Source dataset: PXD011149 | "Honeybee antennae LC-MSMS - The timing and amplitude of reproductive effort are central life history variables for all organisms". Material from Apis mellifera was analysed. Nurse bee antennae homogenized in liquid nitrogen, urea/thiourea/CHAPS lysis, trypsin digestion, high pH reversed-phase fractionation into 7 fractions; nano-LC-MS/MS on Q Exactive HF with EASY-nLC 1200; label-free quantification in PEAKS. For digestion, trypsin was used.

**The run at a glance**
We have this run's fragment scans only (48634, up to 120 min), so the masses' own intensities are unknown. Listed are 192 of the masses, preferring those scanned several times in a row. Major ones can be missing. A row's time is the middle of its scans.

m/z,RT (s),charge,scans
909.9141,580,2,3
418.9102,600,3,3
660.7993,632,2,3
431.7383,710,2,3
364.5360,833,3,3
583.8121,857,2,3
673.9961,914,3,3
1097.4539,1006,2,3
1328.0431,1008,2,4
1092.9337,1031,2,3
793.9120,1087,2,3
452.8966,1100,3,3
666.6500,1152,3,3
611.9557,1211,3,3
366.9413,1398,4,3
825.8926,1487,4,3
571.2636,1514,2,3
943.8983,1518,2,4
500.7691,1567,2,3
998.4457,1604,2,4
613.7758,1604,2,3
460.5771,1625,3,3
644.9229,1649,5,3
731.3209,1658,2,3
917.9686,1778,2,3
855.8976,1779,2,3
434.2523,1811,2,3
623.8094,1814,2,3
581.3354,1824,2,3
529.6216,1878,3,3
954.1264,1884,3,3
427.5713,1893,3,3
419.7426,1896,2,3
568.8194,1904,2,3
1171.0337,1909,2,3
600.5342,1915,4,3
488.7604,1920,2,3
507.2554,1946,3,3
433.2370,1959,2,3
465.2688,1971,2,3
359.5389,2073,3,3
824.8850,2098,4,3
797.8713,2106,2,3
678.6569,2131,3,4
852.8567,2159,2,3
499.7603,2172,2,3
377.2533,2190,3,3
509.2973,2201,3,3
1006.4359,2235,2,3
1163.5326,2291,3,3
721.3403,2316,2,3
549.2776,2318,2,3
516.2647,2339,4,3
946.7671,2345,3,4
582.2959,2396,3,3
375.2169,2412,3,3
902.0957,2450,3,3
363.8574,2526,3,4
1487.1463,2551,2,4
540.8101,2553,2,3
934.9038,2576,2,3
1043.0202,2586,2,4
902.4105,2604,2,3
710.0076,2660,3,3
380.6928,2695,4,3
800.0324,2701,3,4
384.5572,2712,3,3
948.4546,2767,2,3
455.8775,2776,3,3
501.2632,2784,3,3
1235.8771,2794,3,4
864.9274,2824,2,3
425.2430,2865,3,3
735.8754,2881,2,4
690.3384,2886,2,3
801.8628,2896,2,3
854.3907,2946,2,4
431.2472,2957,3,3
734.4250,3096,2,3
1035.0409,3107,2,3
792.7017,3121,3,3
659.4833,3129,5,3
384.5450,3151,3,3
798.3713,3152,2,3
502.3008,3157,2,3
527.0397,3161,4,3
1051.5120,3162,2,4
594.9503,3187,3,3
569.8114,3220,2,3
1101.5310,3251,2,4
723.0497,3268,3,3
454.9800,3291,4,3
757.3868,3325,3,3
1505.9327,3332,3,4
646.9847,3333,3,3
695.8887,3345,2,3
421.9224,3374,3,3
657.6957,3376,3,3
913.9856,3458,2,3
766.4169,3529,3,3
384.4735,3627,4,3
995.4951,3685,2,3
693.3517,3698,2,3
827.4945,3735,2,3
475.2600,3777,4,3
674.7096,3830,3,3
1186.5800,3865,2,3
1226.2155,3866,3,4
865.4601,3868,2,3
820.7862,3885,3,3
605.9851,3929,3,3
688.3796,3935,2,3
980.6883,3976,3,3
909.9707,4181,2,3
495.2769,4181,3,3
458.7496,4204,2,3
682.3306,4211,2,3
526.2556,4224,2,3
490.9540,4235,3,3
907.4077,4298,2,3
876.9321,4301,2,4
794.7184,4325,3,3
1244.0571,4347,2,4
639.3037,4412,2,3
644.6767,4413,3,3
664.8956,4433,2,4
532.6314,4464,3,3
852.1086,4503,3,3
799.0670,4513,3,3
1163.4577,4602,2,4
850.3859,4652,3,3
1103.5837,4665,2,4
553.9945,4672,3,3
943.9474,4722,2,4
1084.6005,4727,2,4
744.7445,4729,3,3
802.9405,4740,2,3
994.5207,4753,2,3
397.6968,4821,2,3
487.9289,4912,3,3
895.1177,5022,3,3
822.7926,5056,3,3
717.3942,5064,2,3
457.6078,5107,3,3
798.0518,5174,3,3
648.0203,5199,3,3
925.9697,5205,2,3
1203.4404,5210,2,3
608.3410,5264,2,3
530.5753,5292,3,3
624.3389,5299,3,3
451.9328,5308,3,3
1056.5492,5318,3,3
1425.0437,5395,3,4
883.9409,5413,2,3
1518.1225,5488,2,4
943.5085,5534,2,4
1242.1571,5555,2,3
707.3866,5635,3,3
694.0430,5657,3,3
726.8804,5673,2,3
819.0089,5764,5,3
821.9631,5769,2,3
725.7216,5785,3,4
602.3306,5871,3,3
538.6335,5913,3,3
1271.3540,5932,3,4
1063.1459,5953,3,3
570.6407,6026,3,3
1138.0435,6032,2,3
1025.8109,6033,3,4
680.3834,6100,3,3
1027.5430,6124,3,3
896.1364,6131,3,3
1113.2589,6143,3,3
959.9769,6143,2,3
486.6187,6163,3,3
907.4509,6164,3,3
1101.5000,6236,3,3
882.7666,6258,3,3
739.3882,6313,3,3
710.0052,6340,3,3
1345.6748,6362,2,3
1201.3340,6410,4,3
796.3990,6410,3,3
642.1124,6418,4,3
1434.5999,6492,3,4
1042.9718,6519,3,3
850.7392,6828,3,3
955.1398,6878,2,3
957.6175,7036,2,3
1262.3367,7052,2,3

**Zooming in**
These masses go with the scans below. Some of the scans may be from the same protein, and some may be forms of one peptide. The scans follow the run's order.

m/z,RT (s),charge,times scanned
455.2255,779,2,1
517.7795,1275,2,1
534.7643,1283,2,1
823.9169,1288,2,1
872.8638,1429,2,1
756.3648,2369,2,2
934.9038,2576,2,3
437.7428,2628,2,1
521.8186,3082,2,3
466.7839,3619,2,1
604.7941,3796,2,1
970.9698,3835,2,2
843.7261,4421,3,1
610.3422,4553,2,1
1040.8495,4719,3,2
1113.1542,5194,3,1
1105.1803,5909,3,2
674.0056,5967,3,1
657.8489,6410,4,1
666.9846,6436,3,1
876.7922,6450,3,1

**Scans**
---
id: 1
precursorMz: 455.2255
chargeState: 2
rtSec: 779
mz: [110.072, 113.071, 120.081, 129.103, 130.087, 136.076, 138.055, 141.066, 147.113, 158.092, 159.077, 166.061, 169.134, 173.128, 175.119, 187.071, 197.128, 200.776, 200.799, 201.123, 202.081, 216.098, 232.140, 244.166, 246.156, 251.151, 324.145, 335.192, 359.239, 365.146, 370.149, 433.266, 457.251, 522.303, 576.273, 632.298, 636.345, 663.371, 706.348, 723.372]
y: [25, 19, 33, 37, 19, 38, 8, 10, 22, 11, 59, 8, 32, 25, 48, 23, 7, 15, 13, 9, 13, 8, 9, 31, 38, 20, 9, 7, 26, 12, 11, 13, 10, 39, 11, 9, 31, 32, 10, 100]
Possible peptides:
#1 DASNYIAR - firm
Identified fragments:
136.076 Y immonium
158.092 y1-NH3
159.077 a2
175.119 y1
187.071 b2
202.081 internal SN
246.156 y2
359.239 y3
365.146 internal SNY
522.303 y4
636.345 y5
706.348 y6-NH3
723.372 y6

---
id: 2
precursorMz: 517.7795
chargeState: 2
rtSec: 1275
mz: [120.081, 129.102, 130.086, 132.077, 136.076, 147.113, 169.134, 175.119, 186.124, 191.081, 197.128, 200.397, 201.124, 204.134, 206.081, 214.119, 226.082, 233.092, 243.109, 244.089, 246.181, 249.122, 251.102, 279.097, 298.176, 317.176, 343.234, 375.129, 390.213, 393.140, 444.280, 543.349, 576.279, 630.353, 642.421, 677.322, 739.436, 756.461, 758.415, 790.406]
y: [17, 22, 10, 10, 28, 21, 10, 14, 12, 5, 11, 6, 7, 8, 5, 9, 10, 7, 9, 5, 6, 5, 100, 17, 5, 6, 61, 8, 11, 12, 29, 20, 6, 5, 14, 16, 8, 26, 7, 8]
Possible peptides:
#1 DYNVVTPVK - firm
Identified fragments:
129.102 y1-H2O
130.086 y1-NH3
136.076 Y immonium
147.113 y1
169.134 internal PV-CO
186.124 internal NV-CO
197.128 internal PV
201.124 internal VT
214.119 internal NV
246.181 y2
251.102 a2
279.097 b2
298.176 internal VTP
343.234 y3
375.129 b3-H2O
393.140 b3
444.280 y4
543.349 y5
642.421 y6
739.436 y7-NH3
756.461 y7

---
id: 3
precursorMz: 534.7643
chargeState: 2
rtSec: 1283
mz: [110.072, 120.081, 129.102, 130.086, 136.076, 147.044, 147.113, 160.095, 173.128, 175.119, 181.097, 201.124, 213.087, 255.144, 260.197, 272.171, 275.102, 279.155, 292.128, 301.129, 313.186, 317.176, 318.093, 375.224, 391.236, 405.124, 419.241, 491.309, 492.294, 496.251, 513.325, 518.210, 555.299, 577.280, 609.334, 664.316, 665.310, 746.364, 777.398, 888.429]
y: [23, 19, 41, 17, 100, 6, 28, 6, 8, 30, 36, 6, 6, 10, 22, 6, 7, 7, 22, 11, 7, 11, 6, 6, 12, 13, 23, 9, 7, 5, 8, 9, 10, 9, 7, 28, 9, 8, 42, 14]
Possible peptides:
#1 YQISSDDLK - firm
Identified fragments:
129.102 y1-H2O
130.086 y1-NH3
136.076 Y immonium
147.113 y1
173.128 internal IS-CO
201.124 internal IS
260.197 y2
275.102 b2-NH3
292.128 b2
318.093 internal SDD
375.224 y3
405.124 internal SSDD
577.280 y5
664.316 y6
777.398 y7
888.429 y8-NH3

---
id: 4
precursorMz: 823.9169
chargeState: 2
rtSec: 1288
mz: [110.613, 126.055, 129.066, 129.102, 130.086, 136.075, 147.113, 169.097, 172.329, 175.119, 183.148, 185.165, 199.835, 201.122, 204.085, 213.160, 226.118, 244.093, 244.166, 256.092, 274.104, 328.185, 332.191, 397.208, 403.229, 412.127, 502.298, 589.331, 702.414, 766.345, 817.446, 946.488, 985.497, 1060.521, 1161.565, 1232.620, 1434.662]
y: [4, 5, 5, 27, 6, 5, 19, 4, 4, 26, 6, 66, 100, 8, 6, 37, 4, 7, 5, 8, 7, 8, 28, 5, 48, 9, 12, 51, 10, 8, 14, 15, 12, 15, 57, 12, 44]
Possible peptides:
#1 LVDSATNEDISVAGQK - firm
Identified fragments:
129.066 internal AG
129.102 y1-H2O
130.086 y1-NH3
147.113 y1
185.165 a2
201.122 internal IS
213.160 b2
244.093 internal NE
256.092 internal DSA-H2O
274.104 internal DSA
328.185 b3
332.191 y3
397.208 b4-H2O
403.229 y4
502.298 y5
589.331 y6
702.414 y7
817.446 y8
946.488 y9
1060.521 y10
1161.565 y11
1232.620 y12
1434.662 y14

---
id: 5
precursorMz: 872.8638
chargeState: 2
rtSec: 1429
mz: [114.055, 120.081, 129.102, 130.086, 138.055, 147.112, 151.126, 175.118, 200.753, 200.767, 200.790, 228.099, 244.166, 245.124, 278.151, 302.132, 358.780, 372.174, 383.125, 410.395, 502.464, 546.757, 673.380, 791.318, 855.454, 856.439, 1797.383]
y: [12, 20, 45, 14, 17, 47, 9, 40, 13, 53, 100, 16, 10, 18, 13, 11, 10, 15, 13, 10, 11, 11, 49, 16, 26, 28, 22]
Possible peptides:
#1 (ac)-ANC(cam)QDTDKTEDFMK - tentative
Identified fragments:
114.055 b1
120.081 F immonium
129.102 y1-H2O
130.086 y1-NH3
147.112 y1
228.099 b2
278.151 y2

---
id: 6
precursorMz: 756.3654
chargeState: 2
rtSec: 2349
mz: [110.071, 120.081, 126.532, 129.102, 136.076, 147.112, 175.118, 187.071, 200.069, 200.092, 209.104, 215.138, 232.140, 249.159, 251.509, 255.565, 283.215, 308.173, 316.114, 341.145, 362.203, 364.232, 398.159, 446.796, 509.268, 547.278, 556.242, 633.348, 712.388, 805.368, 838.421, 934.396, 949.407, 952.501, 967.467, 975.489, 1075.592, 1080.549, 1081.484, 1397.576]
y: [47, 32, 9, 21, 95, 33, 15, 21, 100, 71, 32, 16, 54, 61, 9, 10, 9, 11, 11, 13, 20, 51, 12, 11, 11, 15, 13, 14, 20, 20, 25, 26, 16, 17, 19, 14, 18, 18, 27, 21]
Possible peptides:
#1 ADSGTLESLEFSQK - firm
Identified fragments:
120.081 F immonium
129.102 y1-H2O
147.112 y1
187.071 b2
362.203 y3
509.268 y4
838.421 y7
967.467 y8
1080.549 y9

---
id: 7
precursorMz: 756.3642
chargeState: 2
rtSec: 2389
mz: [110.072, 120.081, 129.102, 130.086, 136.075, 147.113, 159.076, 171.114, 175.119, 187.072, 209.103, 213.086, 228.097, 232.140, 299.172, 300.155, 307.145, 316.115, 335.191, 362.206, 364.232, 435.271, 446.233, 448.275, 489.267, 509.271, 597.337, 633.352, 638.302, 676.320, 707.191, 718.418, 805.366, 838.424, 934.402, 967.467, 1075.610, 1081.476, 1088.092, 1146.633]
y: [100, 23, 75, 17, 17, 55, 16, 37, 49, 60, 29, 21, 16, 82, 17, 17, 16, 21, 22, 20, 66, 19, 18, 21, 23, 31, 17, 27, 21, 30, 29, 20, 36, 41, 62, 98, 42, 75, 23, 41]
Same precursor as scan 6. Recurring here: that scan's b2, y1, y3, y4, y7 and y8.
Possible peptides:
#1 ADSGTLESLEFSQK - firm
Identified fragments:
120.081 F immonium
129.102 y1-H2O
130.086 y1-NH3
147.113 y1
159.076 a2
187.072 b2
362.206 y3
509.271 y4
638.302 y5
838.424 y7
967.467 y8
Likely interfering peptide: LGEEFEEETVDGR (2+), giving b2 171.114, y1 175.119, y2 232.140, b3 300.155, y4 446.233, y6 676.320, y7 805.366, y9 1081.476

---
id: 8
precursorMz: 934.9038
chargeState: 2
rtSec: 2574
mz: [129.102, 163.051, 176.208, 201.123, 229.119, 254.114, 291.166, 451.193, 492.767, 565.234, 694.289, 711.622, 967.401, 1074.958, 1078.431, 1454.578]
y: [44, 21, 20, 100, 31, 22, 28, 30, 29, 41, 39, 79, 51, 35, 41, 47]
Possible peptides:
#1 DISTEEVQC(cam)IENC(cam)SGK - good
Identified fragments:
129.102 y1-H2O
201.123 a2
229.119 b2
291.166 y3
451.193 y4
565.234 y5
694.289 y6
967.401 y8
1078.431 y9-NH3

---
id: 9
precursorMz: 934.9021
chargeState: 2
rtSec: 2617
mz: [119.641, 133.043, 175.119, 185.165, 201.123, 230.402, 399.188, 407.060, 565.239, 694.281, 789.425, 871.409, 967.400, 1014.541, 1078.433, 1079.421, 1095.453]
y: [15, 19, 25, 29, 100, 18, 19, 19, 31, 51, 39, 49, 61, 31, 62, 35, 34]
Same precursor as scan 8. Recurring here: scan 8's y5, y6 and y8.
Possible peptides:
#1 DISTEEVQC(cam)IENC(cam)SGK - good
Identified fragments:
133.043 C(cam) immonium
201.123 a2
399.188 b4-H2O
565.239 y5
694.281 y6
967.400 y8
1078.433 y9-NH3
1095.453 y9

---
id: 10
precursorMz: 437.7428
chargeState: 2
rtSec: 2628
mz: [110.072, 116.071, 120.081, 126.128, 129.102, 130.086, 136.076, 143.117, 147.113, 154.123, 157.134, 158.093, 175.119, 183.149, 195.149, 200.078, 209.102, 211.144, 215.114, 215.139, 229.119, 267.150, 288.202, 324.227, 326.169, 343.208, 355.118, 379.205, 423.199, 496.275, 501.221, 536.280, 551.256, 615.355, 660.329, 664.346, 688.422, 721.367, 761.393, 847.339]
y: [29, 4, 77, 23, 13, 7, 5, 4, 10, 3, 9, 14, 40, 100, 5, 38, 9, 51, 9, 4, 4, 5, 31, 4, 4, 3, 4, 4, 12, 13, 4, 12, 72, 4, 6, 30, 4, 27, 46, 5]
Possible peptides: none found

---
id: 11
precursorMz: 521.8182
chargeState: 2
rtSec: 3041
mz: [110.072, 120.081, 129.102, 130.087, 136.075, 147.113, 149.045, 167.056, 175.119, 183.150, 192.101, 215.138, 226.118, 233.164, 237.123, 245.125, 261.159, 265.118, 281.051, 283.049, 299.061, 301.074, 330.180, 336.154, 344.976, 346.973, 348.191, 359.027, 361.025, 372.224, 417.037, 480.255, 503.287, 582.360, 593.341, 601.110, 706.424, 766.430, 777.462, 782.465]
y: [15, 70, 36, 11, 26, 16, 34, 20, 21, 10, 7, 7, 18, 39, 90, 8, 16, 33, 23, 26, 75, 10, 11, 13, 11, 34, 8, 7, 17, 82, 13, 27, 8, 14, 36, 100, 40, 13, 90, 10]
Possible peptides:
#1 FLSLPIPQK - firm
Identified fragments:
120.081 F immonium
129.102 y1-H2O
130.087 y1-NH3
147.113 y1
233.164 a2
261.159 b2
330.180 b3-H2O
348.191 b3
372.224 y3
582.360 y5
Likely interfering peptide: TYALLFASR (2+), giving y1 175.119, b2 265.118, b3 336.154, y4 480.255, y5 593.341, y6 706.424, y7 777.462

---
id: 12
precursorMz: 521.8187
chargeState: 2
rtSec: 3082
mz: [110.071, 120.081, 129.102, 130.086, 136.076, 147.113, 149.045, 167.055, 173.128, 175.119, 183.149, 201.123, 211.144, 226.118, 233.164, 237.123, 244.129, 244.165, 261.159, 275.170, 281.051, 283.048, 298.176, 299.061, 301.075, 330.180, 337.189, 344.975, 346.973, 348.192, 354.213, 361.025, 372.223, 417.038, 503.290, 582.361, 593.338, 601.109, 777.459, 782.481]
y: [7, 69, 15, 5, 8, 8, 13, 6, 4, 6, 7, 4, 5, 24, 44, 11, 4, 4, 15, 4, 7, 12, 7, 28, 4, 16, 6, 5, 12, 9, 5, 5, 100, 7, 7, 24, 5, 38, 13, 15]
The same precursor as scan 11. Recurring here: that scan's b2, b3, y1, y3 and y5.
Possible peptides:
#1 FLSLPIPQK - firm
Identified fragments:
120.081 F immonium
129.102 y1-H2O
130.086 y1-NH3
147.113 y1
173.128 internal LS-CO
183.149 internal LP-CO
201.123 internal LS
211.144 internal LP
226.118 internal PQ
233.164 a2
261.159 b2
275.170 y2
298.176 internal SLP
330.180 b3-H2O
348.192 b3
354.213 y3-H2O
372.223 y3
582.361 y5
782.481 y7

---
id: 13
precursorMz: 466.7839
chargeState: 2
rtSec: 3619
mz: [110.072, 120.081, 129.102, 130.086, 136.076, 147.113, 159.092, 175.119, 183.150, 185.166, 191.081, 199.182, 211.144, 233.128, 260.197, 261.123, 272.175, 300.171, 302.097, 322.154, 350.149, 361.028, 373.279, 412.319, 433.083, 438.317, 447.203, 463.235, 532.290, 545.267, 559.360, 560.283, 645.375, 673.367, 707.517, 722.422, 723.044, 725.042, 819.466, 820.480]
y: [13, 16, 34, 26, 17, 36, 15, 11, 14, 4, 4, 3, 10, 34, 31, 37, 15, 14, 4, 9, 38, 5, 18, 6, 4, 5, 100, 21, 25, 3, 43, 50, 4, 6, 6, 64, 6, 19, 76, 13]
Possible peptides:
#1 LPYWIIK - firm
Identified fragments:
129.102 y1-H2O
130.086 y1-NH3
136.076 Y immonium
147.113 y1
159.092 W immonium
183.150 a2
211.144 b2
233.128 internal PY-CO
260.197 y2
261.123 internal PY
272.175 internal WI-CO
300.171 internal WI
322.154 internal YW-CO
350.149 internal YW
373.279 y3
447.203 internal PYW
463.235 internal YWI
532.290 a4
559.360 y4
560.283 b4
645.375 a5
673.367 b5
722.422 y5
819.466 y6

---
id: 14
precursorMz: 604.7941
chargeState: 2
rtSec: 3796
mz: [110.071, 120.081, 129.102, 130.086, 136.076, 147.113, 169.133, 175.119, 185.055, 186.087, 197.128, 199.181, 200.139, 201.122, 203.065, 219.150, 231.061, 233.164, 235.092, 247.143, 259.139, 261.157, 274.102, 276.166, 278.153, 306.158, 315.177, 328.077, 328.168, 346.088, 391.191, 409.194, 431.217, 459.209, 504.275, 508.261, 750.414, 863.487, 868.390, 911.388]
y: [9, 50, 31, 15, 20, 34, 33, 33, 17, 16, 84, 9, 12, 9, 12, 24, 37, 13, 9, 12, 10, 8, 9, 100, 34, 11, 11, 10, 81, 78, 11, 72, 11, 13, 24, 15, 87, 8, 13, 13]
Possible peptides:
#1 DDDLFVLDTR - firm
Identified fragments:
120.081 F immonium
175.119 y1
203.065 a2
219.150 internal FV-CO
231.061 b2
233.164 internal LF-CO
247.143 internal FV
259.139 y2-NH3
261.157 internal LF
276.166 y2
328.077 b3-H2O
346.088 b3
391.191 y3
504.275 y4
750.414 y6

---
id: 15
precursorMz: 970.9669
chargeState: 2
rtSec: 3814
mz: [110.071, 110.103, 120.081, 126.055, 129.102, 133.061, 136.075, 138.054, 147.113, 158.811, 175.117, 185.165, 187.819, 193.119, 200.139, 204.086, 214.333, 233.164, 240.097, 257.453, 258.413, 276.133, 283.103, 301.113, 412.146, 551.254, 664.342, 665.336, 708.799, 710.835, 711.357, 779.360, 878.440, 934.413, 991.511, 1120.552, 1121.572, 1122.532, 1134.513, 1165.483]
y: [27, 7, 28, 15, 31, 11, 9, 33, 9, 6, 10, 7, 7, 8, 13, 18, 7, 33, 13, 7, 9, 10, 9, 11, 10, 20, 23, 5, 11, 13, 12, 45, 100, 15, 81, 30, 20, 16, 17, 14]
Possible peptides: no peptide assigned

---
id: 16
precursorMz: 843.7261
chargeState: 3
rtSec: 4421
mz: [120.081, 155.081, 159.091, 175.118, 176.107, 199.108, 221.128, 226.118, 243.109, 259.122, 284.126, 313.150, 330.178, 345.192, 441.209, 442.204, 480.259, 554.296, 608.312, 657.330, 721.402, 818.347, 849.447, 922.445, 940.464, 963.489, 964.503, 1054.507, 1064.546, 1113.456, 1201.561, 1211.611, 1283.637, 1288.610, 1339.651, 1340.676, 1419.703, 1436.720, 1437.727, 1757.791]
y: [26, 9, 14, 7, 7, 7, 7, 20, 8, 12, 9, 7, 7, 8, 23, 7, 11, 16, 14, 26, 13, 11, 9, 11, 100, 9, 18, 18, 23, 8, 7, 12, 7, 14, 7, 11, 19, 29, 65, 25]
Possible peptides:
#1 MSPTNQIPEGWSFNPWSQTGHK - good
Identified fragments:
120.081 F immonium
159.091 W immonium
284.126 internal PEG
313.150 internal PTN
441.209 internal PTNQ
554.296 internal PTNQI
657.330 y6
922.445 y8-H2O
940.464 y8
1054.507 y9
1201.561 y10
1288.610 y11
1757.791 y15

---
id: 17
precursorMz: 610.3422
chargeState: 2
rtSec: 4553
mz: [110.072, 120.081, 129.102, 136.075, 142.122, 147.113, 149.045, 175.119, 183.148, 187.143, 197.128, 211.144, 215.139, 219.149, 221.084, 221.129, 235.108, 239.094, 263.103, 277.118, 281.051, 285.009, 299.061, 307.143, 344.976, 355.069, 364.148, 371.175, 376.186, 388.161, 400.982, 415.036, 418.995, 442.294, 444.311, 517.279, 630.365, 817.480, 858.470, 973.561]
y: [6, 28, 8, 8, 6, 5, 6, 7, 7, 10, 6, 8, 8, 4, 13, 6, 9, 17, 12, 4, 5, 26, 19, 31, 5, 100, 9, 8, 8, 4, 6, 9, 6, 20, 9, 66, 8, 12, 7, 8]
Possible peptides:
#1 LTFDLIPIC(cam)K - firm
Identified fragments:
120.081 F immonium
129.102 y1-H2O
147.113 y1
187.143 a2
197.128 b2-H2O
215.139 b2
307.143 y2
364.148 internal TFD
371.175 internal PIC(cam)
376.186 internal FDL
517.279 y4
630.365 y5
858.470 y7

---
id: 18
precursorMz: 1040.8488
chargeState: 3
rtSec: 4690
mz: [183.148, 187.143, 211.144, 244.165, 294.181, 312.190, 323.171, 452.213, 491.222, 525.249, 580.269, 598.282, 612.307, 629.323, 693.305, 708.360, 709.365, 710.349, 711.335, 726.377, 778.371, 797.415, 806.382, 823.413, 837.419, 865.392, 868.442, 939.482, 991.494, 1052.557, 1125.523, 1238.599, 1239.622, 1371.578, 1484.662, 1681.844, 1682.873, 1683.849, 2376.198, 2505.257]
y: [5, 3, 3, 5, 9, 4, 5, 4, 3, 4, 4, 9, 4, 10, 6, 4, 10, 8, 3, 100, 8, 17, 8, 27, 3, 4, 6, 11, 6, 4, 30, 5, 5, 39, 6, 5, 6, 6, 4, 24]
Possible peptides:
#1 TLPPITHYQMSSNDLAILPYSSGTTGMPK - tentative
Identified fragments:
187.143 a2
244.165 y2
294.181 b3-H2O
312.190 b3
778.371 y8
865.392 y9
1125.523 y11
1238.599 y12
Likely interfering peptide: NPPQAMAIPAPTPVQQAVHIQGQEPLTASMLAAAPPQEQK (4+), giving y5 629.323, y6 726.377, y7 797.415, b8 823.413, y8 868.442, y9 939.482, b10 991.494

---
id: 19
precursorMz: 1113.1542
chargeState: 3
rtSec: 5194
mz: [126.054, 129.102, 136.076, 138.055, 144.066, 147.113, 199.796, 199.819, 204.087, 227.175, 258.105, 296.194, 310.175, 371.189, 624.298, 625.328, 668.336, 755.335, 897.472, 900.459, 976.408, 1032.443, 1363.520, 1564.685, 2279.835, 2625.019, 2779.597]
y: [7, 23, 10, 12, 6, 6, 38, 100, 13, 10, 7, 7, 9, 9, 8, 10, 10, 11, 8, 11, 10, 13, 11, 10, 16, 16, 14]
Possible peptides:
#1 LLSLSEQELLDC(cam)DTLDEGC(cam)NGGYMENAYK - good
Identified fragments:
129.102 y1-H2O
136.076 Y immonium
147.113 y1
227.175 b2
296.194 b3-H2O
310.175 y2
371.189 internal QEL
624.298 y5
755.335 y6
900.459 b8
1032.443 y9
1363.520 y12

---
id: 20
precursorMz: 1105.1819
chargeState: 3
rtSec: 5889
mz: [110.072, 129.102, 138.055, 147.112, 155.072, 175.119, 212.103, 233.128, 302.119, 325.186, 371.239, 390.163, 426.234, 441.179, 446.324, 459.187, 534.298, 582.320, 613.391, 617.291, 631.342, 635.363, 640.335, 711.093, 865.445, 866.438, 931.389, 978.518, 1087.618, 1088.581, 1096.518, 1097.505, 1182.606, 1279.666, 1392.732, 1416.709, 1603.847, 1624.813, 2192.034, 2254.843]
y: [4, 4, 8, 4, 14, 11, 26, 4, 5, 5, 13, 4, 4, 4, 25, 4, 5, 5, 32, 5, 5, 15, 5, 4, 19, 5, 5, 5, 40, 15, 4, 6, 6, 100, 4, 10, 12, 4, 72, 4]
Possible peptides:
#1 ASSPNYC(cam)PGC(cam)PYELNPNLPGFISFGEQVAK - good
Identified fragments:
129.102 y1-H2O
147.112 y1
325.186 internal LNP
390.163 internal PYE
617.291 internal PYELN
631.342 y6
640.335 y12²⁺
865.445 y8
978.518 y9
1182.606 y11
1279.666 y12
1392.732 y13
1603.847 y15

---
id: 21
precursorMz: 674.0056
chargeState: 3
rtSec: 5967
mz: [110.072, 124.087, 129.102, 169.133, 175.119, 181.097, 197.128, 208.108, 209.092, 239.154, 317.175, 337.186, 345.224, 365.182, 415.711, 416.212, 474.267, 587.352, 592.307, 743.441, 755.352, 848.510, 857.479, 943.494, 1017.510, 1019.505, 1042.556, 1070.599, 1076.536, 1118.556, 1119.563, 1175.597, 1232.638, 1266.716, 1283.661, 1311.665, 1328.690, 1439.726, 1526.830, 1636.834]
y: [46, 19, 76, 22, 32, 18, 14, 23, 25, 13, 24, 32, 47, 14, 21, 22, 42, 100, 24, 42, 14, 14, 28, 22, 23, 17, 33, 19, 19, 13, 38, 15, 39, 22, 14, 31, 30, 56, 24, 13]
Possible peptides:
#1 KEDSSKSVDVVGTGGASGPSR - tentative
Identified fragments:
175.119 y1

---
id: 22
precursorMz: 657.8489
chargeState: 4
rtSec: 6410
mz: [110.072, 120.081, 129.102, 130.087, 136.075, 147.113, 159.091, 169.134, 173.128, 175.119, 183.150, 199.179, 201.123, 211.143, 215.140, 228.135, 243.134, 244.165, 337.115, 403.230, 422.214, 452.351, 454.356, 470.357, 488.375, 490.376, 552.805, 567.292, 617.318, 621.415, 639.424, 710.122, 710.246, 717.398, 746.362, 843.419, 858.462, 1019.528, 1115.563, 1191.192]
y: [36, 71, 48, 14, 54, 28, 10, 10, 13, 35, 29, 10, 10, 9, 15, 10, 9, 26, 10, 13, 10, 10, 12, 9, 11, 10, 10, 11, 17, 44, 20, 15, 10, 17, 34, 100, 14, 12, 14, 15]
Possible peptides:
#1 EIFQNIHHIITGATPLPEVDVER - good
Identified fragments:
110.072 H immonium
120.081 F immonium
175.119 y1
183.150 internal PL-CO
211.143 internal PL
215.140 a2
228.135 internal NI
243.134 b2
403.230 y3
422.214 y7²⁺
746.362 y6
843.419 y7
1115.563 b9-NH3

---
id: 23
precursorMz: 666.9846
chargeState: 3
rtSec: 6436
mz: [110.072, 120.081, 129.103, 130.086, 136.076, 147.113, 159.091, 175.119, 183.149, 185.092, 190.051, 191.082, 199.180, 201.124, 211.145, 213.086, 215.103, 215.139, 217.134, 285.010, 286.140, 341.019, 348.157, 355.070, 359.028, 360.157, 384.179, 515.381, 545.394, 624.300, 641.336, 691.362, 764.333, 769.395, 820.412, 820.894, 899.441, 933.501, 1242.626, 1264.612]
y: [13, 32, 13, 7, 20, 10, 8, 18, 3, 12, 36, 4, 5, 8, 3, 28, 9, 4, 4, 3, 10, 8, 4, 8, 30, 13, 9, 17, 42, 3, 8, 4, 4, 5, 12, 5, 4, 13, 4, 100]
Possible peptides: no reliable match

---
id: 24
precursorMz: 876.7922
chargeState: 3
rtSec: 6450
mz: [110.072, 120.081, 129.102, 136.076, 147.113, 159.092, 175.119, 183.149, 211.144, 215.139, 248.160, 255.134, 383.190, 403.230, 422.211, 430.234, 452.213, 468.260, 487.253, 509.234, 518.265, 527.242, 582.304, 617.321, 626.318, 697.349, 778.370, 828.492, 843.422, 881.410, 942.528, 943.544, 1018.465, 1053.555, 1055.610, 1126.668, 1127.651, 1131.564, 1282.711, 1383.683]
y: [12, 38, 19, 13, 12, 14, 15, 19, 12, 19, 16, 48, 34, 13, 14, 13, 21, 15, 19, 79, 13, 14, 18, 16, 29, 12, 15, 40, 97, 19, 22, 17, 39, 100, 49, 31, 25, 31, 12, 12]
Same neutral mass as scan 22, in a different charge state. Recurring here: scan 22's y1, y3, y7 and y7²⁺.
Possible peptides:
#1 EIFQNIHHIITGATPLPEVDVER - good
Identified fragments:
110.072 H immonium
120.081 F immonium
175.119 y1
215.139 a2
403.230 y3
422.211 y7²⁺
518.265 b4
617.321 y5
843.422 y7
1053.555 y9

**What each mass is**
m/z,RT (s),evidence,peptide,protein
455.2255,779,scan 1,DASNYIAR,4-coumarate--CoA ligase 1 isoform X1 (A0A7M7LIF8)
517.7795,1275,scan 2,DYNVVTPVK,Cysteine proteinase CG12163 isoform X1 (A0A7M7GV42)
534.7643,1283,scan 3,YQISSDDLK,4-coumarate--CoA ligase 1 isoform X1 (A0A7M7LIF8)
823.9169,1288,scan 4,LVDSATNEDISVAGQK,4-coumarate--CoA ligase 1 isoform X1 (A0A7M7LIF8)
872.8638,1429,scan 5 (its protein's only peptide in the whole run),(ac)-ANC(cam)QDTDKTEDFMK (uncertain),"17S U2 SnRNP complex component HTATSF1 (A0A7M7R576), if the peptide is right (rests on one peptide)"
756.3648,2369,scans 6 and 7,ADSGTLESLEFSQK,Trithorax group protein osa isoform X1 (A0A7M7GWN3)
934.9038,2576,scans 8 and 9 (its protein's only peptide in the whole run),DISTEEVQC(cam)IENC(cam)SGK,Mitochondrial import inner membrane translocase subunit (A0A7M7FZZ9) (rests on one peptide)
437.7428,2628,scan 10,unknown,-
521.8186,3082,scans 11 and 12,FLSLPIPQK,Uncharacterized protein LOC552154 (A0A7M7RA46)
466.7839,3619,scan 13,LPYWIIK,Cysteine proteinase CG12163 isoform X1 (A0A7M7GV42)
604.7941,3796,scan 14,DDDLFVLDTR,Trithorax group protein osa isoform X1 (A0A7M7GWN3)
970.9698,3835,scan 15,unknown,-
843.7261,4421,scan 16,MSPTNQIPEGWSFNPWSQTGHK,Uncharacterized protein LOC552154 (A0A7M7RA46)
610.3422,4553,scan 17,LTFDLIPIC(cam)K,Cysteine proteinase CG12163 isoform X1 (A0A7M7GV42)
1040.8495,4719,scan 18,TLPPITHYQMSSNDLAILPYSSGTTGMPK (uncertain),"4-coumarate--CoA ligase 1 isoform X1 (A0A7M7LIF8), if the peptide is right"
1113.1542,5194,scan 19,LLSLSEQELLDC(cam)DTLDEGC(cam)NGGYMENAYK,Cysteine proteinase CG12163 isoform X1 (A0A7M7GV42)
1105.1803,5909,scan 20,ASSPNYC(cam)PGC(cam)PYELNPNLPGFISFGEQVAK,Cysteine proteinase CG12163 isoform X1 (A0A7M7GV42)
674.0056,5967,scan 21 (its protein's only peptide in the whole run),KEDSSKSVDVVGTGGASGPSR (uncertain),"Bromodomain-containing protein 2 isoform X1 (A0A7M7IE79), if the peptide is right (rests on one peptide)"
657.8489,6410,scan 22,EIFQNIHHIITGATPLPEVDVER,4-coumarate--CoA ligase 1 isoform X1 (A0A7M7LIF8)
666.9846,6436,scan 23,unknown,-
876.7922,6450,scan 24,EIFQNIHHIITGATPLPEVDVER,4-coumarate--CoA ligase 1 isoform X1 (A0A7M7LIF8)

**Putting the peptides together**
- Scans 1, 3, 4, 22 and 24: 4 peptides of 4-coumarate--CoA ligase 1 isoform X1 (726040, A0A7M7LIF8). These scans cover residues 97-104, 347-369, 374-382 and 419-434 of its 586 residues. Scan 18 may belong here too.
- Scans 2, 13, 17, 19 and 20: 5 peptides of Cysteine proteinase CG12163 isoform X1 (408851, A0A7M7GV42). These scans cover residues 80-89, 182-211, 673-681, 709-737 and 844-850 of its 884 residues.
- Scans 6, 7 and 14: 2 peptides of Trithorax group protein osa isoform X1 (412046, A0A7M7GWN3). These scans cover residues 1541-1550 and 1615-1628 of its 2106 residues.
- Scans 11, 12 and 16: 2 peptides of Uncharacterized protein LOC552154 (LOC552154, A0A7M7RA46). These scans cover residues 34-42 and 146-167 of its 232 residues.